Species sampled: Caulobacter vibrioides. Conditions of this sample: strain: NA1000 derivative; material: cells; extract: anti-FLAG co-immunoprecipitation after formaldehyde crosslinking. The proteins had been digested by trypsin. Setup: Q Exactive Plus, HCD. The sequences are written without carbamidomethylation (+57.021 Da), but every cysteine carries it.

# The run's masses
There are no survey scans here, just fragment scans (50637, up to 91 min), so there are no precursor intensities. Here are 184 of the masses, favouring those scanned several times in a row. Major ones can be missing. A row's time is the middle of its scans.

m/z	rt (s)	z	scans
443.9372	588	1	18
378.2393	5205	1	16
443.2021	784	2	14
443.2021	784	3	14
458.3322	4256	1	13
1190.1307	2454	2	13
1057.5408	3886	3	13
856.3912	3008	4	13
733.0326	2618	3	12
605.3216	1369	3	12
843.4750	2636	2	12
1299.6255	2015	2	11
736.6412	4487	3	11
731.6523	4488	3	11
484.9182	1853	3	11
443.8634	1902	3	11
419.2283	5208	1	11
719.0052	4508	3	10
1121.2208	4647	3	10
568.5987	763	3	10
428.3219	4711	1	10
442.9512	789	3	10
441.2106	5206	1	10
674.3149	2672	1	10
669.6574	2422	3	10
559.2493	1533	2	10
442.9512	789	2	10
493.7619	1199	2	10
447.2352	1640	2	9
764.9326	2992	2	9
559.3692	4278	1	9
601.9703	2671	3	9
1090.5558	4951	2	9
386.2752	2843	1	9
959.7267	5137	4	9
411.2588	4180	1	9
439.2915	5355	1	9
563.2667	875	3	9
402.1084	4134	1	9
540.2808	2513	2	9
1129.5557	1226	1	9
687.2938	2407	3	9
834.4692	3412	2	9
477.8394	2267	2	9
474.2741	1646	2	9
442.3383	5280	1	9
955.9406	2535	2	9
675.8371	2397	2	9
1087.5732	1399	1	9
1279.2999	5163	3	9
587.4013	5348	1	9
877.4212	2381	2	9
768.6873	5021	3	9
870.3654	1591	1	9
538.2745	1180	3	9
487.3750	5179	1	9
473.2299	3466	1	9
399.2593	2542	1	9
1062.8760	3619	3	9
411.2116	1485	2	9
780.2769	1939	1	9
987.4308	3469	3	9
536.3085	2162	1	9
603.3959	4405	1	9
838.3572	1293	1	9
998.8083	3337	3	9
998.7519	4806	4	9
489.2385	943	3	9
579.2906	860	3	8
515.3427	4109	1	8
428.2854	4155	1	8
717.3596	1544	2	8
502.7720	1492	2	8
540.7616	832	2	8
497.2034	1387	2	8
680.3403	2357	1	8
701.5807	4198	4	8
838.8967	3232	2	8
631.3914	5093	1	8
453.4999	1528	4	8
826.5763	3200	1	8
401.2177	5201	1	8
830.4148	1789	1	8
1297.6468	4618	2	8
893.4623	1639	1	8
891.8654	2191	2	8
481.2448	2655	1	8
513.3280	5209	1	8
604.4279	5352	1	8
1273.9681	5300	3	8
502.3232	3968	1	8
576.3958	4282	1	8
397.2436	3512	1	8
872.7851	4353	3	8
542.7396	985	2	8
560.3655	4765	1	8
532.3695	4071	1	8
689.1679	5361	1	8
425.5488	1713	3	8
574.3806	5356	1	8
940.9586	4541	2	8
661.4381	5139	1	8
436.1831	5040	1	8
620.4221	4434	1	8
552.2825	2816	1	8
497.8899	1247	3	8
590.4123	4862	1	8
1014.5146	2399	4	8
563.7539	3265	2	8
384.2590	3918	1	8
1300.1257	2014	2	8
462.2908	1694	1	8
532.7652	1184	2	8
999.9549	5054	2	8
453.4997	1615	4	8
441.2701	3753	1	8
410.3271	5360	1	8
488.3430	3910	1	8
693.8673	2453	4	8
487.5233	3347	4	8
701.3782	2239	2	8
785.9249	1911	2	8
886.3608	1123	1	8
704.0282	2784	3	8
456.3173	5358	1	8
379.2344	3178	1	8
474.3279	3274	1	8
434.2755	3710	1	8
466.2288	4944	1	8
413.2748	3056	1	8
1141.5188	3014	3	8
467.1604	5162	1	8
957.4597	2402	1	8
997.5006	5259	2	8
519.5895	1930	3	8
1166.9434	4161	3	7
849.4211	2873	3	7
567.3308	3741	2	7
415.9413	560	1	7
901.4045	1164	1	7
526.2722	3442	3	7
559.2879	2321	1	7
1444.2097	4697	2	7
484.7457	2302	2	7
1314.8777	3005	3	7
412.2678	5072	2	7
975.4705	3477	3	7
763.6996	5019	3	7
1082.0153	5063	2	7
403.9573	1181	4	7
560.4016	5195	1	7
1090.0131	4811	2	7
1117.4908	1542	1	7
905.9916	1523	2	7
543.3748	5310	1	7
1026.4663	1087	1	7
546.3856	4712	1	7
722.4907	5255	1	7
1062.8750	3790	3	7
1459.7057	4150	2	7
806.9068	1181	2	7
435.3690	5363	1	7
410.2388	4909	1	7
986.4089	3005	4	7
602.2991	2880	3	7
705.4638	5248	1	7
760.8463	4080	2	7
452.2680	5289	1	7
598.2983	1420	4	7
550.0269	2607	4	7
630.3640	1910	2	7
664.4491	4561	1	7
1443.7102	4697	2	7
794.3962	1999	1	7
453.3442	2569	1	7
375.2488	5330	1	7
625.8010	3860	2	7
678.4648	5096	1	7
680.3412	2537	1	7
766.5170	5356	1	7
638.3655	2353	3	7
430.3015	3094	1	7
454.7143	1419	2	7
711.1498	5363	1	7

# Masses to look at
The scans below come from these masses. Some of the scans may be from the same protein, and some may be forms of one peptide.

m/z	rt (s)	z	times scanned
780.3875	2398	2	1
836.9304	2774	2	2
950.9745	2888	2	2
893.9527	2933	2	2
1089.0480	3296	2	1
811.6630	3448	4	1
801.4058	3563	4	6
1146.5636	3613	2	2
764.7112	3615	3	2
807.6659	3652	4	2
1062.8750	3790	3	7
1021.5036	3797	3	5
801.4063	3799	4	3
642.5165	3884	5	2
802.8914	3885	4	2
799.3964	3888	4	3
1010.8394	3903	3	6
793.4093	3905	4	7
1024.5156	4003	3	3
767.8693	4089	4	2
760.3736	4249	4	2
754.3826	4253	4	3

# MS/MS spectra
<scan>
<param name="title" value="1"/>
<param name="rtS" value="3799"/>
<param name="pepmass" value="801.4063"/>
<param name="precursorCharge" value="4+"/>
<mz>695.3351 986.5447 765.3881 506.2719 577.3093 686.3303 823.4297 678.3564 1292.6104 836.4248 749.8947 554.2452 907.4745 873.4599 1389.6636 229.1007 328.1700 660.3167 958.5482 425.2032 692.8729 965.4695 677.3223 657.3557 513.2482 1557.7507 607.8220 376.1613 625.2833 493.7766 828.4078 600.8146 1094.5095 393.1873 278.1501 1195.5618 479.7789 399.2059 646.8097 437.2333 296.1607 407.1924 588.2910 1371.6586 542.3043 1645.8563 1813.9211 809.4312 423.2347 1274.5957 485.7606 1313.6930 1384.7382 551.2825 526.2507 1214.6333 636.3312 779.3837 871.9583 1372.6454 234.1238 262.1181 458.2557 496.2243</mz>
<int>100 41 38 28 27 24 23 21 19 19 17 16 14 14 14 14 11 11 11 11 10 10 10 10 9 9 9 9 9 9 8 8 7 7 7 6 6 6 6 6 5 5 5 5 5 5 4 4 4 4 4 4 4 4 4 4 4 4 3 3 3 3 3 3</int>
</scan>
Plausible peptides:
1. RKGMDTLALPMVANFPAPPTEEASTAIW(diox)R (high, 90%)
What each peak is: int(PM) 229.1007, int(NF-CO) 234.1238, int(NF) 262.1181, int(PPT-H2O) 278.1501, int(PPT) 296.1607, int(PMV) 328.1700, y2-NH3 376.1613, y2 393.1873, int(PMVA) 399.2059, int(PPTE) 425.2032, b8++ 437.2333, b9++ 493.7766, y3 506.2719, int(PMVAN) 513.2482, b10++ 542.3043, int(PPTEE) 554.2452, y4 577.3093, b5 588.2910, b11++ 607.8220, int(PPTEEA) 625.2833, y11++ 646.8097, b12++ 657.3557, int(PMVANF) 660.3167, y5 678.3564, y12-H2O++ 686.3303, b13++ 692.8729, y12++ 695.3351, b14++ 749.8947, y6 765.3881, y14++ 779.3837, b15++ 823.4297, y7 836.4248, b16++ 871.9583, b8 873.4599, b17++ 907.4745, a9 958.5482, y8 965.4695, b9 986.5447, y9 1094.5095, y10 1195.5618, b11 1214.6333, y11-H2O 1274.5957, y11 1292.6104, y12-H2O 1371.6586, y12-NH3 1372.6454, b13 1384.7382, y12 1389.6636, y14 1557.7507, b15 1645.8563

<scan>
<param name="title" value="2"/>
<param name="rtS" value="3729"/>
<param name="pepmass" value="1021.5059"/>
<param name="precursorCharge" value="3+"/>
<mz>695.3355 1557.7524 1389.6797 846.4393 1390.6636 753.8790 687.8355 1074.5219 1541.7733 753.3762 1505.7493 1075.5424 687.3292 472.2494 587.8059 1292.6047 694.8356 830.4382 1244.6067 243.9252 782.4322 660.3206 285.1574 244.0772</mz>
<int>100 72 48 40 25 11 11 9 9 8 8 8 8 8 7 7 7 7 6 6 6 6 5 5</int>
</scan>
Plausible peptides:
1. KGM(ox)DTLALPMVANFPAPPTEEASTAIW(diox)R (very low, 30%)
What each peak is: int(VAN) 285.1574, b9++ 472.2494, int(PMVANF) 660.3206, y12++ 695.3355, b14++ 753.3762, b14++ isotope 753.8790, b8 846.4393, b10 1074.5219, y11 1292.6047, b14 1505.7493, y14 1557.7524

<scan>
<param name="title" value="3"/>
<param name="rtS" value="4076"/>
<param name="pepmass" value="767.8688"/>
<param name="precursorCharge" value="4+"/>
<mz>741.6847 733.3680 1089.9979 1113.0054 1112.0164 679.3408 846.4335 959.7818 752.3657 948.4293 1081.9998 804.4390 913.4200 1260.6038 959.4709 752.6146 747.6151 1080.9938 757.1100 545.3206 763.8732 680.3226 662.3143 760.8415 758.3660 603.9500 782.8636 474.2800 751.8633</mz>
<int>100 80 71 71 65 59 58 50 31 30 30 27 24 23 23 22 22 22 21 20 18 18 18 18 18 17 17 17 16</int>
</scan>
Plausible peptides:
1. KGM(ox)DTLALPMVANFPAPPTEEASTAIWR plus a calcium ion in place of two protons (+37.947 Da), site not determined (low, 40%)
What each peak is: y3 474.2800, y4 545.3206, b6 662.3143, b7 733.3680, precursor-CH4SO++++ 751.8633, y7 804.4390, b8 846.4335, y17++ 948.4293, y20++ 1112.0164, y23++ 1260.6038

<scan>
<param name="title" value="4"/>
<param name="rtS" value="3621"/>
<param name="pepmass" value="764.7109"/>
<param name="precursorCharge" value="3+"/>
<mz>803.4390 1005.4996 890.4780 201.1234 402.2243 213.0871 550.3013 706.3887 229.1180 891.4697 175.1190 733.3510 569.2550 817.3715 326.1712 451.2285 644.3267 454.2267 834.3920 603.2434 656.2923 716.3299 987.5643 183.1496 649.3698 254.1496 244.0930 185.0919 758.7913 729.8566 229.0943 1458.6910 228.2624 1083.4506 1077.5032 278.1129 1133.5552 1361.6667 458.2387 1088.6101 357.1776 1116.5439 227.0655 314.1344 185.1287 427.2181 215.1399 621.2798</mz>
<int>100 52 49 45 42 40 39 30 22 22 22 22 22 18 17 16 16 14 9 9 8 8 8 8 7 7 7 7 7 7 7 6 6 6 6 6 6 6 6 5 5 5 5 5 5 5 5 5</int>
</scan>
Plausible peptides:
1. DLYNNLTPDLQDSPGVVFER (very high, 99%)
What each peak is: y1 175.1190, int(SP) 185.0919, a2 201.1234, int(PD) 213.0871, int(LT) 215.1399, int(NN) 229.0943, b2 229.1180, int(QD) 244.0930, int(PGV) 254.1496, int(YN) 278.1129, int(TPD) 314.1344, int(PDL) 326.1712, int(DLQ) 357.1776, y7++ 402.2243, int(LTPD) 427.2181, y3 451.2285, int(PDLQ) 454.2267, y4 550.3013, int(PDLQD) 569.2550, b5-NH3 603.2434, y5 649.3698, int(PDLQDS) 656.2923, y6 706.3887, b6-NH3 716.3299, y13++ 729.8566, b6 733.3510, y7 803.4390, b7-NH3 817.3715, b7 834.3920, y8 890.4780, y9 1005.4996, y10-NH3 1116.5439, y10 1133.5552, y12 1361.6667

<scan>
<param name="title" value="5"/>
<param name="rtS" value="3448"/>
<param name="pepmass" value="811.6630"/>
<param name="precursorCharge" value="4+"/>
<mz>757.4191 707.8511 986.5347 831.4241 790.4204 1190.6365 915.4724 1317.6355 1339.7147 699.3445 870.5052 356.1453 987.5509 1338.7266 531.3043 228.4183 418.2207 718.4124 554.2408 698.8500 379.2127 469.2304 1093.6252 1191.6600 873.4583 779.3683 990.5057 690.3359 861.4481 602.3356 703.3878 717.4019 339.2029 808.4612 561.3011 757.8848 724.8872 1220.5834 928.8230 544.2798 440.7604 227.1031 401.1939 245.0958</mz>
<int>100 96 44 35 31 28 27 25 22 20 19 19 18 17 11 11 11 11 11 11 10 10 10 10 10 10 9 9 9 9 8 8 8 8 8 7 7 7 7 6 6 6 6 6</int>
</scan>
Plausible peptides: unassigned

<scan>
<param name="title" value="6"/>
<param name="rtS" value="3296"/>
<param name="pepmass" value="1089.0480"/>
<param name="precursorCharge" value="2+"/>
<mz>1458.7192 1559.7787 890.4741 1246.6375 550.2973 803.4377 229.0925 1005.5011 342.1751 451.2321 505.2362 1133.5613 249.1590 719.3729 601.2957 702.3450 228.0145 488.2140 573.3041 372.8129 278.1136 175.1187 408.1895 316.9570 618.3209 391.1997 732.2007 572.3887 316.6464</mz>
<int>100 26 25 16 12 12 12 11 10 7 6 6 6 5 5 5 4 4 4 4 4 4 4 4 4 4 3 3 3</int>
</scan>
Against scan 4, the neutral mass is about 115.03 Da lighter. Shared peaks include that scan's y1, y3, y4, y7, y8, y9 and y10. Shifted by that mass: scan 4's b6 to 618.3209 (b5 here), b7 to 719.3729 (b6 here), y12 to 1246.6375 (y11 here).
Plausible peptides:
1. LYNNLTPDLQDSPGVVFER (very high, 99%)
What each peak is: y1 175.1187, int(NN) 229.0925, a2 249.1590, int(YN) 278.1136, int(NNL) 342.1751, b3 391.1997, y3 451.2321, b4-NH3 488.2140, b4 505.2362, y4 550.2973, b5-NH3 601.2957, b5 618.3209, b6-NH3 702.3450, b6 719.3729, y7 803.4377, y8 890.4741, y9 1005.5011, y10 1133.5613, y11 1246.6375, y13 1458.7192, y14 1559.7787

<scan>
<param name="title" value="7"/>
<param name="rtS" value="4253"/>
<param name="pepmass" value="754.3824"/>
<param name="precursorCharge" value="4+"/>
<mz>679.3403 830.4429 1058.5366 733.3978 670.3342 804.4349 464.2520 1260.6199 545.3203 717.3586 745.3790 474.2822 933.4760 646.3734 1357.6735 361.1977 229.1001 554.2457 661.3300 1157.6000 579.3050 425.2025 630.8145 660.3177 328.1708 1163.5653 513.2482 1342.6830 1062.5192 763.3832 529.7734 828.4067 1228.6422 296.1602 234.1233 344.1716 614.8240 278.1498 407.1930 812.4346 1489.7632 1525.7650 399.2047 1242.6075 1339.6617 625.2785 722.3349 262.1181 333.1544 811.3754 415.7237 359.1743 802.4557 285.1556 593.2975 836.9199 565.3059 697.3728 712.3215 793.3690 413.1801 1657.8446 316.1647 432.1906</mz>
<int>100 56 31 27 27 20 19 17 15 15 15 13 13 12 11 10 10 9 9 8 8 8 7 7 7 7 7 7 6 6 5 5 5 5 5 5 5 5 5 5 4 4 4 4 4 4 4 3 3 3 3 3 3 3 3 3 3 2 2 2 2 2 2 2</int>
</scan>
Plausible peptides:
1. KGMDTLALPMVANFPAPPTEEASTAIWR (very high, 99%)
What each peak is: int(PM) 229.1001, int(NF-CO) 234.1233, int(NF) 262.1181, int(PPT-H2O) 278.1498, int(VAN) 285.1556, int(PPT) 296.1602, int(FPA) 316.1647, int(PMV) 328.1708, int(ANF) 333.1544, y2-NH3 344.1716, y2 361.1977, int(PMVA) 399.2047, b8++ 415.7237, int(PPTE) 425.2025, b4 432.1906, b9++ 464.2520, y3 474.2822, int(PMVAN) 513.2482, b10++ 529.7734, y4 545.3203, int(PPTEE) 554.2457, b11++ 579.3050, b12++ 614.8240, int(PPTEEA) 625.2785, y11++ 630.8145, int(PMVANF) 660.3177, y12-H2O++ 670.3342, y12++ 679.3403, b7 717.3586, y6 733.3978, b14++ 745.3790, y14++ 763.3832, y7 804.4349, b8-H2O 812.4346, y15-NH3++ 828.4067, b8 830.4429, y15++ 836.9199, y8 933.4760, b10 1058.5366, y9 1062.5192, b11 1157.6000, y10 1163.5653, b12 1228.6422, y11-H2O 1242.6075, y11 1260.6199, y12-H2O 1339.6617, b13 1342.6830, y12 1357.6735, b14 1489.7632, y14 1525.7650, b16 1657.8446

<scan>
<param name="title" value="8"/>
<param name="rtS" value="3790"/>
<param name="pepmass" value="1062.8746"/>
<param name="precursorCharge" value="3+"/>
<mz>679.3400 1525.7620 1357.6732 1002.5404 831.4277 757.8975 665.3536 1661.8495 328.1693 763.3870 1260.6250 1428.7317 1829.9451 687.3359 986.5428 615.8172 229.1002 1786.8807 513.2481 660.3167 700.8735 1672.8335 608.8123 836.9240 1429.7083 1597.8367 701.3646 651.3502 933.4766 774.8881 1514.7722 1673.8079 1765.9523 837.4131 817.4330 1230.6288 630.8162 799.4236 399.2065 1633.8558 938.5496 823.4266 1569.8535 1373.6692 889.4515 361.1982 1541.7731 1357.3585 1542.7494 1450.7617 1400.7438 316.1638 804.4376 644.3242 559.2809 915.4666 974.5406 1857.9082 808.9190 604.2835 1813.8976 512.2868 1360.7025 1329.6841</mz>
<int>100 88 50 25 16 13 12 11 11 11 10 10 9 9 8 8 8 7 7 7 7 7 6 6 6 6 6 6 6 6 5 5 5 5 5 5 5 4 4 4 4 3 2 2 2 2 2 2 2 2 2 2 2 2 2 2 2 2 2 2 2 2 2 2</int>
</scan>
Compared with scan 7, the neutral mass is about 172.10 Da heavier. The peaks in common include that scan's y8, y11, y11++, y12, y12++, y14, y14++ and y15++. Moved by the same mass, divided by the ion's charge: scan 7's b4 to 604.2835 (b5 here), b7 to 889.4515 (b8 here), b8 to 1002.5404 (b9 here), b10 to 1230.6288 (b11 here), b10++ to 615.8172 (b11++ here).
Plausible peptides:
1. RKGM(ox)DTLALPMVANFPAPPTEEASTAIWR (very high, 99%)
What each peak is: int(PM) 229.1002, int(FPA) 316.1638, int(PMV) 328.1693, y2 361.1982, int(PMVA) 399.2065, int(PMVAN) 513.2481, b5 604.2835, b11++ 615.8172, y11++ 630.8162, int(PMVANF) 660.3167, b12++ 665.3536, y12++ 679.3400, b6-H2O 687.3359, b13++ 700.8735, b14++ 757.8975, y14++ 763.3870, y7 804.4376, b15++ 831.4277, y15++ 836.9240, b8 889.4515, b17++ 915.4666, y8 933.4766, a9 974.5406, b9 1002.5404, b11 1230.6288, y11 1260.6250, b12 1329.6841, y12 1357.6732, b13 1400.7438, y13 1428.7317, b14 1514.7722, y14 1525.7620, a15 1633.8558, b15 1661.8495, y15 1672.8335, b17-CH4SO 1765.9523, y16 1786.8807, b17 1829.9451, y17 1857.9082

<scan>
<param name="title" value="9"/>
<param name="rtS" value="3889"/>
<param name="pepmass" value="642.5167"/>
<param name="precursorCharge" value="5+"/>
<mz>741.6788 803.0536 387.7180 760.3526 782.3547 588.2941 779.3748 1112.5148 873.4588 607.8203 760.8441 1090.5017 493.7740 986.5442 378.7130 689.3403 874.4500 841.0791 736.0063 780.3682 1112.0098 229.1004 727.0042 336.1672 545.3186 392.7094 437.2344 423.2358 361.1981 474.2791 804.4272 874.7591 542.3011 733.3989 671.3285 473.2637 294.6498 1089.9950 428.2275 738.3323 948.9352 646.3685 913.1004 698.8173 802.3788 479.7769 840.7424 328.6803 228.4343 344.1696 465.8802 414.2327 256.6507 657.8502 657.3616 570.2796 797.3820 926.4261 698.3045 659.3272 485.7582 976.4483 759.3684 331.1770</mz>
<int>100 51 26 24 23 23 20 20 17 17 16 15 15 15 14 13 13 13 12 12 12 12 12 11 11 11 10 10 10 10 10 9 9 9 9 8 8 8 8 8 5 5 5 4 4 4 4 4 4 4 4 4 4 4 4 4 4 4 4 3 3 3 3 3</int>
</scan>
Relative to scan 1, the neutral mass is about 5.95 Da heavier. Shared peaks include scan 1's b5, b8, b8++, b9, b9++, b10++, b11++ and b12++. Moved by the same mass, divided by the ion's charge: scan 1's y12++ to 698.3045, y14++ to 782.3547.
Plausible peptides:
1. RKGMDTLALPMVANFPAPPTEEASTAIWR, carrying a calcium ion in place of two protons (+37.947 Da) at an undetermined site (high, 90%)
What each peak is: b5++ 294.6498, b6-H2O++ 336.1672, y2-NH3 344.1696, y2 361.1981, b7-H2O++ 392.7094, b8-H2O++ 428.2275, b8++ 437.2344, b4 473.2637, y3 474.2791, b9++ 493.7740, b10++ 542.3011, y4 545.3186, b5-H2O 570.2796, b5 588.2941, b11++ 607.8203, y5 646.3685, b12++ 657.3616, b6-H2O 671.3285, b6 689.3403, y12++ 698.3045, y6 733.3989, b21+++ 759.3684, y14++ 782.3547, b22+++ 802.3788, y7 804.4272, b8 873.4588, b9 986.5442, y20++ 1112.0098, y20++ isotope 1112.5148

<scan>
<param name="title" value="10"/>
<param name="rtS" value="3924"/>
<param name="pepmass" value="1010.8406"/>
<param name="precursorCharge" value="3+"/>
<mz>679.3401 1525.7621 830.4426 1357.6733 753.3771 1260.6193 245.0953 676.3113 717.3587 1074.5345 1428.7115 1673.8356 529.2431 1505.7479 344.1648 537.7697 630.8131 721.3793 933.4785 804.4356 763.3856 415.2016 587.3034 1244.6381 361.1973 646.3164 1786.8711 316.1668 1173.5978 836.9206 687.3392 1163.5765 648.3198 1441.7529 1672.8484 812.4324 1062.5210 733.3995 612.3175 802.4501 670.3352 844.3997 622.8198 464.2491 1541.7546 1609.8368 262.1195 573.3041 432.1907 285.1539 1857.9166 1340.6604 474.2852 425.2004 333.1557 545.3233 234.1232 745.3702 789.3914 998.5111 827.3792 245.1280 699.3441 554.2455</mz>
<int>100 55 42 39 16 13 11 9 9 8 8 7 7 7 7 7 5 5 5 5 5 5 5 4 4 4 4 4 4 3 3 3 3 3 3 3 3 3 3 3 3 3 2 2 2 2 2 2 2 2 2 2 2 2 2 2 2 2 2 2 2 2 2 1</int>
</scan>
Compared with scan 7, this peptide measures about 16.00 Da heavier. The peaks in common include that scan's y10, y11, y11++, y12, y12++, y14, y14++ and y15++. Shifted by that mass, divided by the ion's charge: that scan's b10 to 1074.5345, b10++ to 537.7697, b11 to 1173.5978, b11++ to 587.3034, b12 to 1244.6381.
Plausible peptides:
1. KGMDTLALPM(ox)VANFPAPPTEEASTAIWR (very high, 99%)
What each peak is: int(NF-CO) 234.1232, int(PM(ox)) 245.0953, int(FP) 245.1280, int(NF) 262.1195, int(VAN) 285.1539, int(FPA) 316.1668, int(ANF) 333.1557, int(PM(ox)V) 344.1648, y2 361.1973, int(PM(ox)VA) 415.2016, int(PPTE) 425.2004, b4 432.1907, b9++ 464.2491, y3 474.2852, int(PM(ox)VAN) 529.2431, b10++ 537.7697, y4 545.3233, int(PPTEE) 554.2455, b11++ 587.3034, b12++ 622.8198, y11++ 630.8131, b6 646.3164, y12-H2O++ 670.3352, int(PM(ox)VANF) 676.3113, y12++ 679.3401, b7-H2O 699.3441, b7 717.3587, y6 733.3995, b14++ 753.3771, y14++ 763.3856, a8 802.4501, y7 804.4356, b8-H2O 812.4324, b8 830.4426, y15++ 836.9206, y8 933.4785, y9 1062.5210, b10 1074.5345, y10 1163.5765, b11 1173.5978, b12 1244.6381, y11 1260.6193, b13-H2O 1340.6604, y12 1357.6733, y13 1428.7115, b14-CH4SO 1441.7529, b14 1505.7479, y14 1525.7621, b16-CH4SO 1609.8368, b16 1673.8356, y16 1786.8711, y17 1857.9166

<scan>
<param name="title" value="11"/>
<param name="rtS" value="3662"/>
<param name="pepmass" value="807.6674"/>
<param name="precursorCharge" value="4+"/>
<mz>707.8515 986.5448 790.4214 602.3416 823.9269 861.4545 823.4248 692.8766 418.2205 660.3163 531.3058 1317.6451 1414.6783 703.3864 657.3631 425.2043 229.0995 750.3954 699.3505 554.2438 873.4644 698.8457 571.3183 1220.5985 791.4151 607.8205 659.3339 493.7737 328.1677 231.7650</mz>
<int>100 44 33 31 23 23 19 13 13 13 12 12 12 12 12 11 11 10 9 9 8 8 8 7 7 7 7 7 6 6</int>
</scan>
Plausible peptides: unassigned

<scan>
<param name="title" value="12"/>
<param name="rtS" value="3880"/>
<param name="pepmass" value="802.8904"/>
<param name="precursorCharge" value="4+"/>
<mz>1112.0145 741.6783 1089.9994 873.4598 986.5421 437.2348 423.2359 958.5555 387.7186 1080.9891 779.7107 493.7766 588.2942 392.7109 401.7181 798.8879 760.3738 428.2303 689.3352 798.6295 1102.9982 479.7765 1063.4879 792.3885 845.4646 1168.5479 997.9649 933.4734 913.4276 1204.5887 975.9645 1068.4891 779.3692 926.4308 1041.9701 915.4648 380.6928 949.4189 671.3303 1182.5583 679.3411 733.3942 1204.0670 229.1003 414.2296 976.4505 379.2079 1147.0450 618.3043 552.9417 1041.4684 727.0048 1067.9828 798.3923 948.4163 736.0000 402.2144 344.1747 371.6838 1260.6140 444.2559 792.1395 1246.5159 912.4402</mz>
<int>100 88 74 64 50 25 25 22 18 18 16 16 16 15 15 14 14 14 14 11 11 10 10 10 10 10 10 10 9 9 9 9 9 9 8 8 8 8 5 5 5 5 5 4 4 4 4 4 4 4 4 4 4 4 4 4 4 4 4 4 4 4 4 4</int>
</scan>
Plausible peptides:
1. RKGMDTLALPMVANFPAPPTEEASTAIWR and a calcium ion in place of two protons (+37.947 Da), position not fixed by the fragments (low, 40%)
What each peak is: int(PM) 229.1003, y2-NH3 344.1747, b7-H2O++ 392.7109, b7++ 401.7181, b8-H2O++ 428.2303, b8++ 437.2348, b9++ 493.7766, b5 588.2942, b6-H2O 671.3303, b6 689.3352, y6 733.3942, precursor-H2O++++ 798.3923, precursor-NH3++++ 798.6295, a8 845.4646, b8 873.4598, b26+++ 912.4402, y8-H2O 915.4648, y8 933.4734, y17++ 948.4163, b9 986.5421, y18++ 997.9649, y19++ 1063.4879, y20-H2O++ 1102.9982, y20++ 1112.0145, y21++ 1168.5479, y22++ 1204.0670, y23++ 1260.6140

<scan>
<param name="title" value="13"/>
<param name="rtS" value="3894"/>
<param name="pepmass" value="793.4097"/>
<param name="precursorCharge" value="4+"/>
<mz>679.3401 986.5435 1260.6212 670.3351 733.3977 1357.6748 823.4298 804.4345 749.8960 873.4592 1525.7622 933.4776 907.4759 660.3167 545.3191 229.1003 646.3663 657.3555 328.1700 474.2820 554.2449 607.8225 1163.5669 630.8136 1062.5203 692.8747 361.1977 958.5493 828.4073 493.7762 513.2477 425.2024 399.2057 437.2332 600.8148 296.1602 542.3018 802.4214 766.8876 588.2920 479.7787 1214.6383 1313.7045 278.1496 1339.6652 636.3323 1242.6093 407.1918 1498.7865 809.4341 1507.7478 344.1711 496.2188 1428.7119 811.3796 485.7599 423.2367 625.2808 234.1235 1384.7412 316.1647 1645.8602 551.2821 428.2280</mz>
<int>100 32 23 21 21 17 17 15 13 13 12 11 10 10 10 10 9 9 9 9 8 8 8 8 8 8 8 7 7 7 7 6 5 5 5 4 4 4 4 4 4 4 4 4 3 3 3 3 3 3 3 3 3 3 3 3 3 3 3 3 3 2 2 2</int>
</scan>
Compared with scan 8, the neutral mass is about 15.99 Da lighter. The peaks in common include scan 8's y7, y8, y11, y11++, y12, y12++, y13 and y14. Shifted by that mass, divided by the ion's charge: that scan's b5 to 588.2920, b8 to 873.4592, b9 to 986.5435, b11 to 1214.6383, b11++ to 607.8225.
Plausible peptides:
1. RKGMDTLALPMVANFPAPPTEEASTAIWR (very high, 99%)
What each peak is: int(PM) 229.1003, int(PPT-H2O) 278.1496, int(PPT) 296.1602, int(FPA) 316.1647, int(PMV) 328.1700, y2-NH3 344.1711, y2 361.1977, int(PMVA) 399.2057, int(PPTE) 425.2024, b8-H2O++ 428.2280, b8++ 437.2332, y3 474.2820, b9++ 493.7762, int(PMVAN) 513.2477, b10++ 542.3018, y4 545.3191, int(PPTEE) 554.2449, b5 588.2920, b11++ 607.8225, int(PPTEEA) 625.2808, y11++ 630.8136, y5 646.3663, b12++ 657.3555, int(PMVANF) 660.3167, y12-H2O++ 670.3351, y12++ 679.3401, b13++ 692.8747, y6 733.3977, b14++ 749.8960, b7 802.4214, y7 804.4345, b15++ 823.4298, y15-NH3++ 828.4073, b8 873.4592, b17++ 907.4759, y8 933.4776, a9 958.5493, b9 986.5435, y9 1062.5203, y10 1163.5669, b11 1214.6383, y11-H2O 1242.6093, y11 1260.6212, b12 1313.7045, y12-H2O 1339.6652, y12 1357.6748, b13 1384.7412, y13 1428.7119, b14 1498.7865, y28++ 1507.7478, y14 1525.7622, b15 1645.8602

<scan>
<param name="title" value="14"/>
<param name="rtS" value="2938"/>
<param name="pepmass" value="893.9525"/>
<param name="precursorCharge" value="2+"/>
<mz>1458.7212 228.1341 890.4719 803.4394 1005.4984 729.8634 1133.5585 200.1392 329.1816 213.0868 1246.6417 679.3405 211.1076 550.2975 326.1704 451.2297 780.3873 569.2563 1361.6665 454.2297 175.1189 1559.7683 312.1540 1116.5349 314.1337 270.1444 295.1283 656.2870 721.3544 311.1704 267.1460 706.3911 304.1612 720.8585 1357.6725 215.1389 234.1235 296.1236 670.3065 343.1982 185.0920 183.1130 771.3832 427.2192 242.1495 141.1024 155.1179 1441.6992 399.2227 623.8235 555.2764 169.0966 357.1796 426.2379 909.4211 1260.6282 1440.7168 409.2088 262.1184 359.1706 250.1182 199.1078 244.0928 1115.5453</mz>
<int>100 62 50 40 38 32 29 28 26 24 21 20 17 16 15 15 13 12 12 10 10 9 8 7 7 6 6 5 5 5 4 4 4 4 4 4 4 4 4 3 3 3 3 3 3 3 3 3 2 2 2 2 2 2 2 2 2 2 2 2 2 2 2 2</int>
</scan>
Compared with scan 6, this peptide measures about 390.19 Da lighter. The peaks in common include that scan's y4, y7, y8, y9, y10, y11, y13 and y14. Shifted by that mass: scan 6's b5 to 228.1341 (b2 here), b6 to 329.1816 (b3 here).
Plausible peptides:
1. NLTPDLQDSPGVVFER (very high, 99%)
What each peak is: y1 175.1189, int(SP) 185.0920, int(TP) 199.1078, a2 200.1392, b2-NH3 211.1076, int(PD) 213.0868, int(LT) 215.1389, b2 228.1341, int(LQ) 242.1495, int(QD) 244.0928, int(TPD-H2O) 296.1236, y2 304.1612, b3-H2O 311.1704, b3-NH3 312.1540, int(TPD) 314.1337, int(PDL) 326.1704, b3 329.1816, b4-NH3 409.2088, b4 426.2379, int(LTPD) 427.2192, y3 451.2297, int(PDLQ) 454.2297, y4 550.2975, int(PDLQD) 569.2563, y11++ 623.8235, int(PDLQDS) 656.2870, y6 706.3911, y13-H2O++ 720.8585, y13-NH3++ 721.3544, y13++ 729.8634, y14-H2O++ 771.3832, y14++ 780.3873, y7 803.4394, y8 890.4719, y9 1005.4984, y10-H2O 1115.5453, y10-NH3 1116.5349, y10 1133.5585, y11 1246.6417, y12 1361.6665, y13-H2O 1440.7168, y13-NH3 1441.6992, y13 1458.7212, y14 1559.7683

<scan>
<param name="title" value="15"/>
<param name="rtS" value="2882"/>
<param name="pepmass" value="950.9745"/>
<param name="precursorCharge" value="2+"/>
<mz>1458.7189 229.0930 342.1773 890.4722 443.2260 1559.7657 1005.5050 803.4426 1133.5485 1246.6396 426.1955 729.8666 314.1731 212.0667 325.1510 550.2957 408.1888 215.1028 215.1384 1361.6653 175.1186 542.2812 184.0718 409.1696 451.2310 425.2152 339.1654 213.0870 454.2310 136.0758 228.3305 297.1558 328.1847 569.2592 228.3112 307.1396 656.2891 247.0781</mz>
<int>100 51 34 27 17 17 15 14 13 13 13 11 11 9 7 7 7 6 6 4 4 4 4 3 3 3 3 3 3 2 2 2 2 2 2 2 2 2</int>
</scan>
Relative to scan 14, the neutral mass is about 114.04 Da heavier. The peaks in common include scan 14's y8, y9, y10, y11, y12, y13, y13++ and y14. Moved by the same mass: that scan's b2 to 342.1773 (b3 here), b3 to 443.2260 (b4 here).
Plausible peptides:
1. NNLTPDLQDSPGVVFER (very high, 99%)
What each peak is: y1 175.1186, b2-NH3 212.0667, int(PD) 213.0870, int(LT) 215.1384, b2 229.0930, b3-NH3 325.1510, b3 342.1773, b4-H2O 425.2152, b4-NH3 426.1955, b4 443.2260, y3 451.2310, int(PDLQ) 454.2310, y4 550.2957, int(PDLQD) 569.2592, int(PDLQDS) 656.2891, y13++ 729.8666, y7 803.4426, y8 890.4722, y9 1005.5050, y10 1133.5485, y11 1246.6396, y12 1361.6653, y13 1458.7189, y14 1559.7657

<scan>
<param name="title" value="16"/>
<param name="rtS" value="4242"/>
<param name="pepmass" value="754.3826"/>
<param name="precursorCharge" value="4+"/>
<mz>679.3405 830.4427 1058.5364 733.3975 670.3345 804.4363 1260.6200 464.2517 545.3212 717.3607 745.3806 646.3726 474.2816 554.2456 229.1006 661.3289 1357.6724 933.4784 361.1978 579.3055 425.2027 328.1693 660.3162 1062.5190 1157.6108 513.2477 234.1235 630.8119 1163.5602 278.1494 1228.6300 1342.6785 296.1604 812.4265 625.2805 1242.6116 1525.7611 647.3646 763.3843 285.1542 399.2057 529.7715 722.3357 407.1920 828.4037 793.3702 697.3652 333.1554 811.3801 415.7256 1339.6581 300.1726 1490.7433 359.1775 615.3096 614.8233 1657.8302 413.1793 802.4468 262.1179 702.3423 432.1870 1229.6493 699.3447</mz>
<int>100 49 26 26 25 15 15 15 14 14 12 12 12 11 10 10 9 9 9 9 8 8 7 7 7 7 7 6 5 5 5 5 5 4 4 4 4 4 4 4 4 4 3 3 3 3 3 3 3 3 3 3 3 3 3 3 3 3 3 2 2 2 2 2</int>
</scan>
The same precursor as scan 7 and at about the same time. Recurring here: scan 7's y9, y10, y11, y11++, y12, y12++, y14 and y14++.
Plausible peptides:
1. KGMDTLALPMVANFPAPPTEEASTAIWR (very high, 99%)
What each peak is: int(PM) 229.1006, int(NF-CO) 234.1235, int(NF) 262.1179, int(PPT-H2O) 278.1494, int(VAN) 285.1542, int(PPT) 296.1604, int(IW) 300.1726, int(PMV) 328.1693, int(ANF) 333.1554, y2 361.1978, int(PMVA) 399.2057, b8++ 415.7256, int(PPTE) 425.2027, b4 432.1870, b9++ 464.2517, y3 474.2816, int(PMVAN) 513.2477, b10++ 529.7715, y4 545.3212, int(PPTEE) 554.2456, b11++ 579.3055, b12++ 614.8233, int(PPTEEA) 625.2805, y11++ 630.8119, y5 646.3726, int(PMVANF) 660.3162, y12-H2O++ 670.3345, y12++ 679.3405, b7-H2O 699.3447, b7 717.3607, y6 733.3975, b14++ 745.3806, y14++ 763.3843, a8 802.4468, y7 804.4363, b8-H2O 812.4265, y15-NH3++ 828.4037, b8 830.4427, y8 933.4784, b10 1058.5364, y9 1062.5190, b11 1157.6108, y10 1163.5602, b12 1228.6300, y11-H2O 1242.6116, y11 1260.6200, y12-H2O 1339.6581, b13 1342.6785, y12 1357.6724, y14 1525.7611, b16 1657.8302

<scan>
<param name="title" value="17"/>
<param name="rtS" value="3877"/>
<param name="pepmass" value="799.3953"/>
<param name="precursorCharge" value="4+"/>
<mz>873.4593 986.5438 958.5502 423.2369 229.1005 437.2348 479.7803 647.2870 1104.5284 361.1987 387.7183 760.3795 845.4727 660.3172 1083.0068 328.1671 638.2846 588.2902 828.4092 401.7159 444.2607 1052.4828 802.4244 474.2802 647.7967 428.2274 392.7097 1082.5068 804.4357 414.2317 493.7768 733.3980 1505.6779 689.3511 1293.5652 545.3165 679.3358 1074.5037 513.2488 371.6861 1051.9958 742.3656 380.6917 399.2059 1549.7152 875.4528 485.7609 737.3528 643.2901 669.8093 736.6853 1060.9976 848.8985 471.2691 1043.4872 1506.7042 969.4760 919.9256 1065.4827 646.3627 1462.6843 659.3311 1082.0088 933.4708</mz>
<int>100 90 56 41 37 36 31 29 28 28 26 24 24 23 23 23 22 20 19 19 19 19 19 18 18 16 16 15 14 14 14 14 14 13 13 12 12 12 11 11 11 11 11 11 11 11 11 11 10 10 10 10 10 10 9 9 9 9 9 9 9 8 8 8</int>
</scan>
Against scan 13, this peptide measures about 23.94 Da heavier. The peaks in common include scan 13's b9++, y2, y3, y4, y5, y6, y7 and y8. Moved by the same mass: scan 13's y14 to 1549.7152.
Plausible peptides:
1. RKGMDTLALPMVANFPAPPTEEASTAIWR, carrying an aluminium ion in place of three protons (+23.958 Da) at an undetermined site (high, 90%)
What each peak is: int(PMV) 328.1671, y2 361.1987, b7-H2O++ 392.7097, int(PMVA) 399.2059, b7++ 401.7159, b8-H2O++ 428.2274, b8++ 437.2348, y3 474.2802, b9++ 493.7768, int(PMVAN) 513.2488, y4 545.3165, b5 588.2902, y5 646.3627, int(PMVANF) 660.3172, y6 733.3980, b7 802.4244, y7 804.4357, y15++ 848.8985, b8 873.4593, y8 933.4708, a9 958.5502, b9 986.5438, y14 1549.7152

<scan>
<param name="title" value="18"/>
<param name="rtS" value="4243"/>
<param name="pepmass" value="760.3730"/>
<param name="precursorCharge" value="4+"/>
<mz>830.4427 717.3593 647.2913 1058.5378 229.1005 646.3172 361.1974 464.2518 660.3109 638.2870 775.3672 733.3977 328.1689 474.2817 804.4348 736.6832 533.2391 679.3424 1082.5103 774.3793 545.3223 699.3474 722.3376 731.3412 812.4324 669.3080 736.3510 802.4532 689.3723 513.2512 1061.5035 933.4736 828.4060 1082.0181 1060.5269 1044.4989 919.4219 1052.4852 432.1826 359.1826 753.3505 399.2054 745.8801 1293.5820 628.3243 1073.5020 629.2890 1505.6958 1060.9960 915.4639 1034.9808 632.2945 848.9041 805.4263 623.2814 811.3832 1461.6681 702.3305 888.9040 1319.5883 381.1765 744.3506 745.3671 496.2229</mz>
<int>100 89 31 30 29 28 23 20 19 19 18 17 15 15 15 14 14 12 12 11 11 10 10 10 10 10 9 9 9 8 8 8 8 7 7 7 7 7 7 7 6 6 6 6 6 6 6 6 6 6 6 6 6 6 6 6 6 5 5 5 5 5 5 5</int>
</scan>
Relative to scan 16, the neutral mass is about 23.96 Da heavier. Shared peaks include scan 16's b9++, b10, y2, y3, y4, y6, y7 and y8. Moved by the same mass, divided by the ion's charge: scan 16's y14++ to 775.3672.
Plausible peptides:
1. KGMDTLALPMVANFPAPPTEEASTAIWR with an aluminium ion in place of three protons (+23.958 Da); the site is not settled (high, 90%)
What each peak is: int(PM) 229.1005, int(PMV) 328.1689, b7++ 359.1826, y2 361.1974, int(PMVA) 399.2054, b9++ 464.2518, y3 474.2817, int(PMVAN) 513.2512, b5 533.2391, y4 545.3223, b6-NH3 629.2890, b6 646.3172, b7-H2O 699.3474, b7 717.3593, y6 733.3977, y14++ 775.3672, a8 802.4532, y7 804.4348, b8-H2O 812.4324, b8 830.4427, y15++ 848.9041, y8-H2O 915.4639, y8 933.4736, b20-H2O++ 1044.4989, b10 1058.5378

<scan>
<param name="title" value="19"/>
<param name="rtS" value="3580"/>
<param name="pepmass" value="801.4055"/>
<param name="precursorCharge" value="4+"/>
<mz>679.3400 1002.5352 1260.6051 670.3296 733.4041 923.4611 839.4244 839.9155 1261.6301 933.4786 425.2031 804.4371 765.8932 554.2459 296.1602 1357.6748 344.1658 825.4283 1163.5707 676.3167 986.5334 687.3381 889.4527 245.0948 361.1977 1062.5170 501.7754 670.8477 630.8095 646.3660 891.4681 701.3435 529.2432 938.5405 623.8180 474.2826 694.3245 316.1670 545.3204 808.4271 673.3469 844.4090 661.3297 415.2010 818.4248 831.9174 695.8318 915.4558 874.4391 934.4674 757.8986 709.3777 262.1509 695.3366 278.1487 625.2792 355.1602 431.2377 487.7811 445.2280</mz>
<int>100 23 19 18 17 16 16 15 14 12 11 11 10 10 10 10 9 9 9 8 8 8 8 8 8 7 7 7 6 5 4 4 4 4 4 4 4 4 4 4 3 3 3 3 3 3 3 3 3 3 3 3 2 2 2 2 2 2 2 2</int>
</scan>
Compared with scan 8, this peptide measures about 15.99 Da heavier. The peaks in common include that scan's b9, y2, y7, y8, y11, y11++, y12 and y12++. Shifted by that mass, divided by the ion's charge: scan 8's b11++ to 623.8180, b12++ to 673.3469, b14++ to 765.8932, b15++ to 839.4244, b17++ to 923.4611.
Plausible peptides:
1. RKGM(ox)DTLALPM(ox)VANFPAPPTEEASTAIWR (very high, 99%)
What each peak is: int(PM(ox)) 245.0948, int(PPT-H2O) 278.1487, int(PPT) 296.1602, int(FPA) 316.1670, y2-NH3 344.1658, y2 361.1977, int(PM(ox)VA) 415.2010, int(PPTE) 425.2031, b8++ 445.2280, y3 474.2826, b9++ 501.7754, int(PM(ox)VAN) 529.2432, y4 545.3204, int(PPTEE) 554.2459, b11++ 623.8180, int(PPTEEA) 625.2792, y11++ 630.8095, y5 646.3660, y12-H2O++ 670.3296, b12++ 673.3469, y12++ 679.3400, y6 733.4041, b14++ 765.8932, y7 804.4371, b7 818.4248, b15++ 839.4244, b8 889.4527, y8-H2O 915.4558, b17++ 923.4611, y8 933.4786, b9-CH4SO 938.5405, b9 1002.5352, y9 1062.5170, y10 1163.5707, y11 1260.6051, y12 1357.6748

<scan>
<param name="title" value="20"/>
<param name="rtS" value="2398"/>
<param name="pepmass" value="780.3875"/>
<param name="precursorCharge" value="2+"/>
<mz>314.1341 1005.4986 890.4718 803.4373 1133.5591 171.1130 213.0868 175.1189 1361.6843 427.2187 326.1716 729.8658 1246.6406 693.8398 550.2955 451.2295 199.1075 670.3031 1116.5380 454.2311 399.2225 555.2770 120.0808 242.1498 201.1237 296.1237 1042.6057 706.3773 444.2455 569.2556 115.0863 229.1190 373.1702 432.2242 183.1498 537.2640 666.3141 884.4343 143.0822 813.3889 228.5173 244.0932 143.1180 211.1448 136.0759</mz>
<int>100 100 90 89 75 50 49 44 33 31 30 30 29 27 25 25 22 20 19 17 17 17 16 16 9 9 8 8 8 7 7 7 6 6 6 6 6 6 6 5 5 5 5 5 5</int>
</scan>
Against scan 14, the neutral mass is about 227.13 Da lighter. Shared peaks include scan 14's y3, y4, y7, y8, y9, y10, y11 and y13++. Shifted by that mass: that scan's b4 to 199.1075 (b2 here).
Plausible peptides:
1. TPDLQDSPGVVFER (very high, 99%)
What each peak is: imm(F) 120.0808, a2 171.1130, y1 175.1189, b2 199.1075, int(DL-CO) 201.1237, int(PD) 213.0868, int(DL) 229.1190, int(LQ) 242.1498, int(QD) 244.0932, b3-H2O 296.1237, b3 314.1341, int(PDL) 326.1716, a4 399.2225, b4 427.2187, y3 451.2295, int(PDLQ) 454.2311, b5-H2O 537.2640, y4 550.2955, b5 555.2770, int(PDLQD) 569.2556, b6 670.3031, y13++ 729.8658, y7 803.4373, y8 890.4718, y9 1005.4986, y10-NH3 1116.5380, y10 1133.5591, y11 1246.6406

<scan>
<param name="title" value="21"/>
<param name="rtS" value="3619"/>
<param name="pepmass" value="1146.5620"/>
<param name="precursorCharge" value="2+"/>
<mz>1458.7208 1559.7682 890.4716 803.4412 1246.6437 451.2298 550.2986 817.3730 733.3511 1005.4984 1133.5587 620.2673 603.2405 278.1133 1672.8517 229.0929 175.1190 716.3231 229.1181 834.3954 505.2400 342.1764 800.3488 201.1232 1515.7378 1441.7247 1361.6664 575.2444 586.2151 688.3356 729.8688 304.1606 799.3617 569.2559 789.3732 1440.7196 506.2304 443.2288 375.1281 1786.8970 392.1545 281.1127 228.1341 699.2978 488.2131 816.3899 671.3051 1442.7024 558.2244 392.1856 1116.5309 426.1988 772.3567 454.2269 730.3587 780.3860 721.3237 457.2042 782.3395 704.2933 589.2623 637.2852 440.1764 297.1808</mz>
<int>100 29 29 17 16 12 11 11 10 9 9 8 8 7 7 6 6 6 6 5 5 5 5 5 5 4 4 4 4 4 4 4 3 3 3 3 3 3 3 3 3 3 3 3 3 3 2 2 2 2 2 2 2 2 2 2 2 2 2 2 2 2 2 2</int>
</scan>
The same neutral mass as scan 4, at another charge and at about the same time. The peaks in common include that scan's y3, y4, y7, y8, y9, y10, y12 and y13++.
Plausible peptides:
1. DLYNNLTPDLQDSPGVVFER (very high, 99%)
What each peak is: y1 175.1190, a2 201.1232, int(NL) 228.1341, int(NN) 229.0929, b2 229.1181, int(YN) 278.1133, y2 304.1606, int(NNL) 342.1764, int(YNN) 392.1545, b3 392.1856, y3 451.2298, int(PDLQ) 454.2269, b4-H2O 488.2131, int(LYNN) 505.2400, y4 550.2986, int(PDLQD) 569.2559, b5-NH3 603.2405, b5 620.2673, b6-NH3 716.3231, y13++ 729.8688, b6 733.3511, y14++ 780.3860, y7 803.4412, b7-H2O 816.3899, b7-NH3 817.3730, b7 834.3954, y8 890.4716, y9 1005.4984, y10-NH3 1116.5309, y10 1133.5587, y11 1246.6437, y12 1361.6664, y13-H2O 1440.7196, y13-H2O isotope 1441.7247, y13 1458.7208, y14 1559.7682, y15 1672.8517, y16 1786.8970

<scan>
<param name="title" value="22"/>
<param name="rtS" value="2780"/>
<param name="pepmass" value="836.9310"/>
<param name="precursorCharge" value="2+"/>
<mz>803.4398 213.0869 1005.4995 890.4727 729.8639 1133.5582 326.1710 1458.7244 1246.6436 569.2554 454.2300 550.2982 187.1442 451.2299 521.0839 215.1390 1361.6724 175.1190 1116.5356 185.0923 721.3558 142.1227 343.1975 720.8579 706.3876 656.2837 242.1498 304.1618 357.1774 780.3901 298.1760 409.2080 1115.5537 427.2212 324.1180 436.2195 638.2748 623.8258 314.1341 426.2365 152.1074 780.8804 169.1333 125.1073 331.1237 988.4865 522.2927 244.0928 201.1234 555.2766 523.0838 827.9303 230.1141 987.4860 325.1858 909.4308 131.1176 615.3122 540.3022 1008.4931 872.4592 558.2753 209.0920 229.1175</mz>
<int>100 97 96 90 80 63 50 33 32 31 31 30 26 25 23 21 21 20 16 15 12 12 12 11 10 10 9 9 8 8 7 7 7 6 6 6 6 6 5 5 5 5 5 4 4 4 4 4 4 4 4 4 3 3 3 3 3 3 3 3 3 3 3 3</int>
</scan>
Compared with scan 20, this peptide measures about 113.09 Da heavier. Shared peaks include that scan's y3, y4, y7, y8, y9, y10, y11 and y13++. Moved by the same mass: that scan's b3 to 427.2212 (b4 here), b4 to 540.3022 (b5 here).
Plausible peptides:
1. LTPDLQDSPGVVFER (very high, 99%)
What each peak is: y1 175.1190, int(SP) 185.0923, a2 187.1442, int(DL-CO) 201.1234, int(PD) 213.0869, b2 215.1390, int(DL) 229.1175, int(LQ) 242.1498, int(QD) 244.0928, y2 304.1618, int(TPD) 314.1341, int(PDL) 326.1710, int(QDS) 331.1237, int(DLQ) 357.1774, b4-H2O 409.2080, b4 427.2212, y3 451.2299, int(PDLQ) 454.2300, b5-H2O 522.2927, b5 540.3022, y4 550.2982, y10-H2O++ 558.2753, int(PDLQD) 569.2554, y11-NH3++ 615.3122, y11++ 623.8258, int(PDLQDS) 656.2837, y6 706.3876, y13-H2O++ 720.8579, y13-NH3++ 721.3558, y13++ 729.8639, y14++ 780.3901, y7 803.4398, precursor-H2O++ 827.9303, y8-H2O 872.4592, y8 890.4727, y9-H2O 987.4860, y9-H2O isotope 988.4865, y9 1005.4995, y10-H2O 1115.5537, y10-NH3 1116.5356, y10 1133.5582, y11 1246.6436, y12 1361.6724, y13 1458.7244

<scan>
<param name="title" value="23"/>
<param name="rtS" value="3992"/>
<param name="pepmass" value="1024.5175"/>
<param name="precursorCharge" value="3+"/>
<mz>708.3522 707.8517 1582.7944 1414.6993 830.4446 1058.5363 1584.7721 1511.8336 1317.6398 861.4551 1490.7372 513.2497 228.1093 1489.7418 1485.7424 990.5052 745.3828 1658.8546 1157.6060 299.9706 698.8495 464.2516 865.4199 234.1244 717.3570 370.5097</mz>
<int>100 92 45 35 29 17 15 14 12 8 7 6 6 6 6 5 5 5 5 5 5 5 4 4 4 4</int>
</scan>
Plausible peptides: no confident match

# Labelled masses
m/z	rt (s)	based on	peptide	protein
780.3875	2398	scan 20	TPDLQDSPGVVFER	sdpA
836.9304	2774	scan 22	LTPDLQDSPGVVFER	sdpA
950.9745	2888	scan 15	NNLTPDLQDSPGVVFER	sdpA
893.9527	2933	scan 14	NLTPDLQDSPGVVFER	sdpA
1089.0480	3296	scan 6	LYNNLTPDLQDSPGVVFER	sdpA
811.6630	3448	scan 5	unknown	-
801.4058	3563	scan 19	RKGM(ox)DTLALPM(ox)VANFPAPPTEEASTAIWR	sdpA
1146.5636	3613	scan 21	DLYNNLTPDLQDSPGVVFER	sdpA
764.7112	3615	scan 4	DLYNNLTPDLQDSPGVVFER	sdpA
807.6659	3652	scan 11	unknown	-
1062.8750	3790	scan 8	RKGM(ox)DTLALPMVANFPAPPTEEASTAIWR	sdpA
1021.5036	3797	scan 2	KGM(ox)DTLALPMVANFPAPPTEEASTAIW(diox)R (only a guess)	sdpA, if the peptide is right
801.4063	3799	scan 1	RKGMDTLALPMVANFPAPPTEEASTAIW(diox)R	sdpA
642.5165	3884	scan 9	RKGMDTLALPMVANFPAPPTEEASTAIWR + a calcium ion in place of two protons (+37.947 Da) (site open)	sdpA
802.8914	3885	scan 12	RKGMDTLALPMVANFPAPPTEEASTAIWR plus a calcium ion in place of two protons (+37.947 Da), site not determined (only a guess)	sdpA, if the peptide is right
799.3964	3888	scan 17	RKGMDTLALPMVANFPAPPTEEASTAIWR with an aluminium ion in place of three protons (+23.958 Da); the site is not settled	sdpA
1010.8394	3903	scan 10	KGMDTLALPM(ox)VANFPAPPTEEASTAIWR	sdpA
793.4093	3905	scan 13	RKGMDTLALPMVANFPAPPTEEASTAIWR	sdpA
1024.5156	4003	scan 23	unknown	-
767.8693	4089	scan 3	KGM(ox)DTLALPMVANFPAPPTEEASTAIWR with a calcium ion in place of two protons (+37.947 Da); the site is not settled (only a guess)	sdpA, if the peptide is right
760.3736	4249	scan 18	KGMDTLALPMVANFPAPPTEEASTAIWR and an aluminium ion in place of three protons (+23.958 Da), position not fixed by the fragments	sdpA
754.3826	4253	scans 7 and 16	KGMDTLALPMVANFPAPPTEEASTAIWR	sdpA

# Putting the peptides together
- Scans 1, 4, 6, 7, 8, 9, 10, 13, 14, 15, 16, 17, 18, 19, 20, 21 and 22: 8 peptides of Soluble lytic murein transglycosylase SdpA (sdpA, A0A0H3C7P1). These scans cover residues 252-271 and 277-305 of its 699 residues. Scans 2, 3 and 12 may belong here too.